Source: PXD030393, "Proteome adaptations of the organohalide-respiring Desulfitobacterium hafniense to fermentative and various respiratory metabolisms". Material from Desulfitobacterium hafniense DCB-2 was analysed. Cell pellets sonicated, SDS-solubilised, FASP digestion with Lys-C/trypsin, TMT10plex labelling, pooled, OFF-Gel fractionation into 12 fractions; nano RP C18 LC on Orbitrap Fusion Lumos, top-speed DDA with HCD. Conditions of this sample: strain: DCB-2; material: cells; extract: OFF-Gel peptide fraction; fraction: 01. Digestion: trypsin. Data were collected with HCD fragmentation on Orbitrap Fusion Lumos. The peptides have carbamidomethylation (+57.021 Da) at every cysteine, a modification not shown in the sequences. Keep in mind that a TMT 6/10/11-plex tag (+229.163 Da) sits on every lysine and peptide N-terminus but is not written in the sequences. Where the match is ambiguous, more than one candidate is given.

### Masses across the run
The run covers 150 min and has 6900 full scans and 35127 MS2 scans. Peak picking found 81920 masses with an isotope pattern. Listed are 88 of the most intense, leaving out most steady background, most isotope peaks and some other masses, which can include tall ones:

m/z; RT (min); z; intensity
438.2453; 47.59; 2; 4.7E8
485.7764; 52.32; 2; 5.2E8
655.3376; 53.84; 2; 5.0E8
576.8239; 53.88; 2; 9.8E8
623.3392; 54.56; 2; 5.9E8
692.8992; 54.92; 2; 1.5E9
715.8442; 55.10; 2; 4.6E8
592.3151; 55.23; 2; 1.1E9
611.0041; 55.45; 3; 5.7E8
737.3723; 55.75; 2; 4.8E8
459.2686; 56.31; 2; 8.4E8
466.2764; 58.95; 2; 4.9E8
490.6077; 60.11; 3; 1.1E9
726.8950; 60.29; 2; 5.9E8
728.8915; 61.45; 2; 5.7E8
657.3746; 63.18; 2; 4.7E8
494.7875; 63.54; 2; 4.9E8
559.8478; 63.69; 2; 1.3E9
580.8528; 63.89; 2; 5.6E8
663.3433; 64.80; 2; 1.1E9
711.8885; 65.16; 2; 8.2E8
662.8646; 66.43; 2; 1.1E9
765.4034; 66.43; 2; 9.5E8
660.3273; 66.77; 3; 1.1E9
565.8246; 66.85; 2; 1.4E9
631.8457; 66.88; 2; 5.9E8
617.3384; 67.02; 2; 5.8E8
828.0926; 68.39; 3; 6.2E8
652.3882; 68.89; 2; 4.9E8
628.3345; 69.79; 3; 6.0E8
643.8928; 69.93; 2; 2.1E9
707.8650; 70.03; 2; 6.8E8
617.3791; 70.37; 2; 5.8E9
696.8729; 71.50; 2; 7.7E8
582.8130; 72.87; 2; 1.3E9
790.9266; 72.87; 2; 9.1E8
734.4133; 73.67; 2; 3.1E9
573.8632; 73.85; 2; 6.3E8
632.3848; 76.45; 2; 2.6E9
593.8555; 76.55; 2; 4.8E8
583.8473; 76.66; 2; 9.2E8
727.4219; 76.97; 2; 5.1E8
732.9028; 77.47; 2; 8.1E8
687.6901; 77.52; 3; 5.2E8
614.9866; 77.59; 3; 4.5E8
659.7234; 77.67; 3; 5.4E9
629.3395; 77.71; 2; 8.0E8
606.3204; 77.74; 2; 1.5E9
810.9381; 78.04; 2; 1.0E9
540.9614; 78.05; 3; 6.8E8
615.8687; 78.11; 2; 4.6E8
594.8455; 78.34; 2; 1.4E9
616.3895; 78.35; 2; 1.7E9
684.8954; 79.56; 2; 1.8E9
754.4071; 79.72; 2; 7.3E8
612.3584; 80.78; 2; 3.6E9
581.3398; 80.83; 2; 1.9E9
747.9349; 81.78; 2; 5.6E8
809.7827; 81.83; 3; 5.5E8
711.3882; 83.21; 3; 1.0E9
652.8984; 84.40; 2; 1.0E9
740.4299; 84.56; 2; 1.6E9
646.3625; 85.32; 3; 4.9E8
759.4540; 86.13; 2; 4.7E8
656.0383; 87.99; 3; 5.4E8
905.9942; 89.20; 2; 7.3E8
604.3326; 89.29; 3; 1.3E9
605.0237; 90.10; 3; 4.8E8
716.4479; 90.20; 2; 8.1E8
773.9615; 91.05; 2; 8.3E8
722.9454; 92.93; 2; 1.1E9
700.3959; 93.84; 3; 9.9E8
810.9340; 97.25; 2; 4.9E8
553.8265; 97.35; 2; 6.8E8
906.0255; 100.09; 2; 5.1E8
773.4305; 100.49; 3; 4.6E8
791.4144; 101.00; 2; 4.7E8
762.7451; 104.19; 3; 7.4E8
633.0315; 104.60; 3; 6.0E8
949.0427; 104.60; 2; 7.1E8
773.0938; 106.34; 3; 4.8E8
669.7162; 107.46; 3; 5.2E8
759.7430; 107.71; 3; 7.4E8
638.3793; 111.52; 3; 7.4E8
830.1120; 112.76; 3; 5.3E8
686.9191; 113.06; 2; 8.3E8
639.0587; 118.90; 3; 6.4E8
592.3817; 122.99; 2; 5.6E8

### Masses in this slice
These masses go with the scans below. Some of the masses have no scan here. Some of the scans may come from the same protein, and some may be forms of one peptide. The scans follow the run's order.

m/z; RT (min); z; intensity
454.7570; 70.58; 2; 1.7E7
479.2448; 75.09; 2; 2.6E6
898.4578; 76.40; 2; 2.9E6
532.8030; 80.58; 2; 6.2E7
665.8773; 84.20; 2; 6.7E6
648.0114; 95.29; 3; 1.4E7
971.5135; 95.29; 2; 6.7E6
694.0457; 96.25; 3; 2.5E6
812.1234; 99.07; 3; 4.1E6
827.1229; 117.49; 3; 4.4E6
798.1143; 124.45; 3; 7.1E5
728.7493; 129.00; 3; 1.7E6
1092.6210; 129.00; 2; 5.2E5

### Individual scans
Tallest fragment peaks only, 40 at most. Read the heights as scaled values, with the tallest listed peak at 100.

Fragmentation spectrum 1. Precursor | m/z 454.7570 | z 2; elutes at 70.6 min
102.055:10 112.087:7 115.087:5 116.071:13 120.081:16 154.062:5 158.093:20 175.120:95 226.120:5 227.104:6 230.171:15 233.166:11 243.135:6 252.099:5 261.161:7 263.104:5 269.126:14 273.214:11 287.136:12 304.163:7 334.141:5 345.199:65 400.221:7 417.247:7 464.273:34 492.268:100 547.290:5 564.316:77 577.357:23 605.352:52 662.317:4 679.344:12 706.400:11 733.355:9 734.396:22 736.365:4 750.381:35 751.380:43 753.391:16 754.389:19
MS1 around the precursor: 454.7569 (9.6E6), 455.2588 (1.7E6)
Peak annotations: no assignments
Candidate: unidentified

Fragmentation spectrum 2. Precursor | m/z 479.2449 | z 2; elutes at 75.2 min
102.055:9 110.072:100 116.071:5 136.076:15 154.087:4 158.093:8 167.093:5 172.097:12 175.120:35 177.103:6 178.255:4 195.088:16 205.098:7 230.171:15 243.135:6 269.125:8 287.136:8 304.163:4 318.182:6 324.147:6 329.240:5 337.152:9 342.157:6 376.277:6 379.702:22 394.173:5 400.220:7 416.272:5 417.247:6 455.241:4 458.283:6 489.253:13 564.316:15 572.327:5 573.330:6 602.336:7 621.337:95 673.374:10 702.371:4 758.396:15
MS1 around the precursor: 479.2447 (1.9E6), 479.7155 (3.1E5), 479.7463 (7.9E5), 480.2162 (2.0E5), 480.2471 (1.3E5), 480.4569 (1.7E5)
Peak annotations: no assignments
Candidate: no confident match

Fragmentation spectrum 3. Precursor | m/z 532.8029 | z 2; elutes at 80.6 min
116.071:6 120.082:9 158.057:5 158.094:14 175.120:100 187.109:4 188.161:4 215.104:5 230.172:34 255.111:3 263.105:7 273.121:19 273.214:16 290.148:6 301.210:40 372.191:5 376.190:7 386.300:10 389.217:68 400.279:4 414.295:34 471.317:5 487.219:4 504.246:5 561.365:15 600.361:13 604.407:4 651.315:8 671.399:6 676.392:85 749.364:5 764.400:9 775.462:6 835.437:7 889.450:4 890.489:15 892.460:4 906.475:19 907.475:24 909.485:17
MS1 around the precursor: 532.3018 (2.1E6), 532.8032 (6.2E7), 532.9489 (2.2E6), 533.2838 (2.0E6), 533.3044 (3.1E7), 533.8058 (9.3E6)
Peak annotations:
175.120: y1
290.148: y2
389.217: y3
504.246: y4
651.315: y5
764.400: y6
301.210: b1
414.295: b2
561.365: b3
676.392: b4
775.462: b5
890.489: b6
158.094: y1-NH3
273.121: y2-NH3
372.191: y3-NH3
487.219: y4-NH3
273.214: a1
386.300: a2
187.109: int(DV-CO)
215.104: int(DV)
263.105: int(FD)
376.190: int(IFD)
120.082: imm F
230.172: whole tag
Candidate: AIFDVDR (prob. 0.99)
Protein: Band 7 protein (Dhaf_0786, B8FWW4)

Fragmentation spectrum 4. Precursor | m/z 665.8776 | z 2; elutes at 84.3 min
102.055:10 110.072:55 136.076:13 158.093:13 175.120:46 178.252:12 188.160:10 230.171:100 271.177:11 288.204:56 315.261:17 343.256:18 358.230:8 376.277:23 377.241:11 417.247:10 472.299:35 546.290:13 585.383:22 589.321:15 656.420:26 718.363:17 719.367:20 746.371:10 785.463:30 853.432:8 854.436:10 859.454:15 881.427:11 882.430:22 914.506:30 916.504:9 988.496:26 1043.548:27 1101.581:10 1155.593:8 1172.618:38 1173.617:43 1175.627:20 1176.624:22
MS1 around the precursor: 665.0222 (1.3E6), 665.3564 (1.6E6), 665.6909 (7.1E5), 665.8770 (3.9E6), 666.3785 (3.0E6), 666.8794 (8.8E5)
Peak annotations:
175.120: y1
288.204: y2
417.247: y3
546.290: y4
746.371: y6
859.454: y7
988.496: y8
343.256: b1
472.299: b2
585.383: b3
656.420: b4
785.463: b5
914.506: b6
1043.548: b7
158.093: y1-NH3
271.177: y2-NH3
315.261: a1
102.055: imm E
230.171: whole tag
Candidate: IEIAEEEIR (prob. 0.99)
Protein: Iron-containing alcohol dehydrogenase (Dhaf_0588, B8FV08)

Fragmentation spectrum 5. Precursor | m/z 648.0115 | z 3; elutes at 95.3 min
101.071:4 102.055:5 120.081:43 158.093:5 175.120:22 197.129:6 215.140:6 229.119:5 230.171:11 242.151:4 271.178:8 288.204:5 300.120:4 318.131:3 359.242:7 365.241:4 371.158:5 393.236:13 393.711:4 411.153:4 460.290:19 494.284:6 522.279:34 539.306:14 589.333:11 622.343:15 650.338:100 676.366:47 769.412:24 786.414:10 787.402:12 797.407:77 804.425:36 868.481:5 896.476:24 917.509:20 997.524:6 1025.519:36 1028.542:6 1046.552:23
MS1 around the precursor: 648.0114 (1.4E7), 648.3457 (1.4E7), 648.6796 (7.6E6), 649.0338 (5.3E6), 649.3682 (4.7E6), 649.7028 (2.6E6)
Peak annotations:
175.120: y1
288.204: y2
359.242: y3
460.290: y4
589.333: y5
676.366: y6
804.425: y7
917.509: y8
1046.552: y9
393.236: b1
522.279: b2
650.338: b3
797.407: b4
896.476: b5
1025.519: b6
158.093: y1-NH3
271.178: y2-NH3
786.414: y7-H2O
787.402: y7-NH3
393.711: y7-H2O^2
1028.542: y9-H2O
365.241: a1
494.284: a2
622.343: a3
769.412: a4
868.481: a5
997.524: a6
229.119: int(VE)
242.151: int(IQ)
300.120: int(SET-H2O)
318.131: int(SET)
101.071: imm Q
102.055: imm E
120.081: imm F
230.171: whole tag
Candidate: YEQFVEIQSETALR (prob. 0.99)
Protein: Band 7 protein (Dhaf_0786, B8FWW4)

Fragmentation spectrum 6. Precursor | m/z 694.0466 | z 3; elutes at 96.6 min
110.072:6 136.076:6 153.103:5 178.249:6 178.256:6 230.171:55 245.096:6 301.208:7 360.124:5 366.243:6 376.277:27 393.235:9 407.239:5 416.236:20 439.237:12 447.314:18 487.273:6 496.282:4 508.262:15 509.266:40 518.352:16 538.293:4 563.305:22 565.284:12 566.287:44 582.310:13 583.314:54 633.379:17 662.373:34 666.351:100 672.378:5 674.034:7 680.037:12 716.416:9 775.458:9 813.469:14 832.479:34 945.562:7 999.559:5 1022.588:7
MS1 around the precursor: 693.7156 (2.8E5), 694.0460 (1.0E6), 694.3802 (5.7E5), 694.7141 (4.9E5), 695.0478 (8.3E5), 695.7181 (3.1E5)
Peak annotations:
376.277: y1
447.314: y2
518.352: y3
633.379: y4
439.237: y6^2
301.208: b1
416.236: b2
563.305: b3
662.373: b4
775.458: b5
832.479: b6
945.562: b7
716.416: y5-CH4SO
813.469: y6-CH4SO
407.239: y6-CH4SO^2
360.124: int(PM(+15.99)D)
230.171: whole tag
Candidate: ADFVIGIGGGSPM(+15.99)DAAK (prob. 0.99)
Protein: Iron-containing alcohol dehydrogenase (Dhaf_0588, B8FV08)

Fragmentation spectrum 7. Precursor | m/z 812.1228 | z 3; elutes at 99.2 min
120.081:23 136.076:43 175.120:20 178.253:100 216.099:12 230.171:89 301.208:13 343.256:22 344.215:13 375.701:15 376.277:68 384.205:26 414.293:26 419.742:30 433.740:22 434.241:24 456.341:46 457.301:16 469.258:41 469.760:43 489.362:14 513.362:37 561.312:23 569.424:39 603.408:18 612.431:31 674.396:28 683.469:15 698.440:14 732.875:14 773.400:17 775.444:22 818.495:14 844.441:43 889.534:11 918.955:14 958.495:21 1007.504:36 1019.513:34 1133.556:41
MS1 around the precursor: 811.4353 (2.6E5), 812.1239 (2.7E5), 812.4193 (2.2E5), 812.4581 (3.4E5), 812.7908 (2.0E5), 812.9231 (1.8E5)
Peak annotations:
376.277: y1
489.362: y2
603.408: y3
818.495: y5
889.534: y6
561.312: b3
674.396: b4
775.444: b5
1019.513: b7
1133.556: b8
344.215: y4-NH3^2
230.171: whole tag
Candidate: TTELTEDNISVLANTNIK (prob. 0.99)
Protein: phospholipase D (Dhaf_2987, B8FYT7)

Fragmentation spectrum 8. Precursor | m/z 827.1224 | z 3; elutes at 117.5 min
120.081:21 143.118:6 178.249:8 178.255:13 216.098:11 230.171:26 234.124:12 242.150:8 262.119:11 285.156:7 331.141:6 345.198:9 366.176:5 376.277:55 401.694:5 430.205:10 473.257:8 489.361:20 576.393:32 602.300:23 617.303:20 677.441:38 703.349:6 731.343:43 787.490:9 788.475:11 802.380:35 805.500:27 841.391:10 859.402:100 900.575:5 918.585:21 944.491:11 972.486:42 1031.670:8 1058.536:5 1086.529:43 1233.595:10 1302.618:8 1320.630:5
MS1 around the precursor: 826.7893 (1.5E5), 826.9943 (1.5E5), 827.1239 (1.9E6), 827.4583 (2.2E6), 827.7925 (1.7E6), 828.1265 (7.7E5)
Peak annotations:
376.277: y1
489.361: y2
576.393: y3
677.441: y4
805.500: y5
918.585: y6
1031.670: y7
345.198: b1
473.257: b3
602.300: b4
731.343: b5
802.380: b6
859.402: b7
972.486: b8
1086.529: b9
1233.595: b10
1320.630: b11
787.490: y5-H2O
788.475: y5-NH3
900.575: y6-H2O
841.391: b7-H2O
1302.618: b11-H2O
703.349: a5
944.491: a8
1058.536: a9
216.098: int(SQ)
234.124: int(NF-CO)
242.150: int(QL)
262.119: int(NF)
285.156: int(GLN)
120.081: imm F
230.171: whole tag
Candidate: DAGEEAGLNFSQLLQTSIK (prob. 0.99)
Protein: Uncharacterized protein (Dhaf_3797, B8FRQ3)

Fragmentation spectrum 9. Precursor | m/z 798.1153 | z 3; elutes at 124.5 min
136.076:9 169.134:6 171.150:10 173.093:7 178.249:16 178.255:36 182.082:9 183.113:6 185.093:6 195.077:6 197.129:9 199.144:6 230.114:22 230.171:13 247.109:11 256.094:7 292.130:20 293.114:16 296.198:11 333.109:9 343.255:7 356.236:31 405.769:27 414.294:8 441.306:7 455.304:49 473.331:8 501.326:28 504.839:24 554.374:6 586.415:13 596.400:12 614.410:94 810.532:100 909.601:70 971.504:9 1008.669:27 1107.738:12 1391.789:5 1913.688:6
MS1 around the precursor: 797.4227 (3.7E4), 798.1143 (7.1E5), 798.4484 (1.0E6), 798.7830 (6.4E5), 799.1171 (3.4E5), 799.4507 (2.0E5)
Peak annotations:
182.082: y1
343.255: b1
414.294: b2
501.326: b3
614.410: b4
810.532: b6
909.601: b7
1008.669: b8
1107.738: b9
292.130: y2-H2O
293.114: y2-NH3
596.400: b4-H2O
473.331: a3
586.415: a4
169.134: int(PV-CO)
171.150: int(VV-CO)
173.093: int(AT)
197.129: int(PV)
199.144: int(VV)
230.114: int(TQ)
296.198: int(PVV)
136.076: imm Y
230.171: whole tag
Candidate: LASIPVVVVATTAGTGSEVTQY (prob. 0.90)
Protein: Iron-containing alcohol dehydrogenase (Dhaf_0588, B8FV08)

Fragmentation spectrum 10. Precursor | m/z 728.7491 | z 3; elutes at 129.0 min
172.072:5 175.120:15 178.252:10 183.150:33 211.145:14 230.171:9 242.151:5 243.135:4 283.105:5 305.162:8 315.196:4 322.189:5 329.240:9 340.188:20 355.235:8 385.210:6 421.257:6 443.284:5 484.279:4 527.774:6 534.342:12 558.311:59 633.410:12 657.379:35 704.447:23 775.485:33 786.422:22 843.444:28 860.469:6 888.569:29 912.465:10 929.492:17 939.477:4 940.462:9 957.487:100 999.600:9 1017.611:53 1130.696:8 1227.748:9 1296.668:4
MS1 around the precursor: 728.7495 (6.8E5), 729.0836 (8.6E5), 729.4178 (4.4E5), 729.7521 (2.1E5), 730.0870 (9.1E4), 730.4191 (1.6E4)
Peak annotations:
175.120: y1
322.189: y2
421.257: y3
534.342: y4
633.410: y5
704.447: y6
775.485: y7
888.569: y8
1017.611: y9
1130.696: y10
1227.748: y11
329.240: b1
443.284: b2
558.311: b3
657.379: b4
786.422: b5
843.444: b6
957.487: b7
1296.668: b10
305.162: y2-NH3
999.600: y9-H2O
939.477: b7-H2O
940.462: b7-NH3
929.492: a7
172.072: int(GN)
183.150: int(PI-CO)
211.145: int(PI)
242.151: int(AAV)
243.135: int(IE)
340.188: int(PIE)
355.235: int(IAAV)
385.210: int(EIAA)
230.171: whole tag
Candidate: VNDVEGNPIEIAAVIVFR (prob. 0.99)
Protein: Band 7 protein (Dhaf_0786, B8FWW4)

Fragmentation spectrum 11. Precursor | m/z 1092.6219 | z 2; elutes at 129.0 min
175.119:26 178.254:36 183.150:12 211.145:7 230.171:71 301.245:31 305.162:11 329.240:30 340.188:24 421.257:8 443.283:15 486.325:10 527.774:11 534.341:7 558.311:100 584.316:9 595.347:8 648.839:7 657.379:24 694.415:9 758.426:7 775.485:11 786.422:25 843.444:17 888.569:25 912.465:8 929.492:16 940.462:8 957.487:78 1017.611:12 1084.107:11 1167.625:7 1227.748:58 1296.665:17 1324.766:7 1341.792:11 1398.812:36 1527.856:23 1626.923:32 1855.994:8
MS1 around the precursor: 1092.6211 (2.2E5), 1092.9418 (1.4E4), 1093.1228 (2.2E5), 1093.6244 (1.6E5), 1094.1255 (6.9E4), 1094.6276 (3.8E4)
Same neutral mass as scan 10, in a different charge state and at about the same time. Recurring here: that scan's b10, y1, y3, y4, y7, y8, y9 and y11.
Peak annotations:
175.119: y1
421.257: y3
534.341: y4
775.485: y7
888.569: y8
1017.611: y9
1227.748: y11
1341.792: y12
1398.812: y13
1527.856: y14
1626.923: y15
1855.994: y17
329.240: b1
443.283: b2
558.311: b3
657.379: b4
786.422: b5
843.444: b6
957.487: b7
1167.625: b9
1296.665: b10
305.162: y2-NH3
1324.766: y12-NH3
940.462: b7-NH3
301.245: a1
758.426: a5
929.492: a7
1084.107: parent-NH3^2
183.150: int(PI-CO)
211.145: int(PI)
340.188: int(PIE)
595.347: int(PIEIAA)
230.171: whole tag
Candidate: VNDVEGNPIEIAAVIVFR (prob. 0.99)
Protein: Band 7 protein (Dhaf_0786, B8FWW4)

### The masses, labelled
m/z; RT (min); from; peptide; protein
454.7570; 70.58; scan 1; no label; -
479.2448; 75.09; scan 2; no label; -
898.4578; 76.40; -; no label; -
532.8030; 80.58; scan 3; AIFDVDR; Band 7 protein (B8FWW4)
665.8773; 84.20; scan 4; IEIAEEEIR; Iron-containing alcohol dehydrogenase (B8FV08)
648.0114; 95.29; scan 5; YEQFVEIQSETALR; Band 7 protein (B8FWW4)
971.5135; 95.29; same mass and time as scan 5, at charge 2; YEQFVEIQSETALR; Band 7 protein (B8FWW4)
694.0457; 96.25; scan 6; ADFVIGIGGGSPM(+15.99)DAAK; Iron-containing alcohol dehydrogenase (B8FV08)
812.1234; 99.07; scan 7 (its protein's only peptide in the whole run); TTELTEDNISVLANTNIK; phospholipase D (B8FYT7) (rests on one peptide)
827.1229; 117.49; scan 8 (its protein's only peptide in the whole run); DAGEEAGLNFSQLLQTSIK; Uncharacterized protein (B8FRQ3) (rests on one peptide)
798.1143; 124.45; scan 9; LASIPVVVVATTAGTGSEVTQY; Iron-containing alcohol dehydrogenase (B8FV08)
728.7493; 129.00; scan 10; VNDVEGNPIEIAAVIVFR; Band 7 protein (B8FWW4)
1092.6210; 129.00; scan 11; VNDVEGNPIEIAAVIVFR; Band 7 protein (B8FWW4)

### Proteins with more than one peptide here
- Scans 3, 5, 10 and 11: 3 peptides of Band 7 protein (Dhaf_0786, B8FWW4). These scans cover residues 103-120 and 127-147 of its 280 residues.
- Scans 4, 6 and 9: 3 peptides of Iron-containing alcohol dehydrogenase (Dhaf_0588, B8FV08). These scans cover residues 88-104, 126-147 and 322-330 of its 368 residues.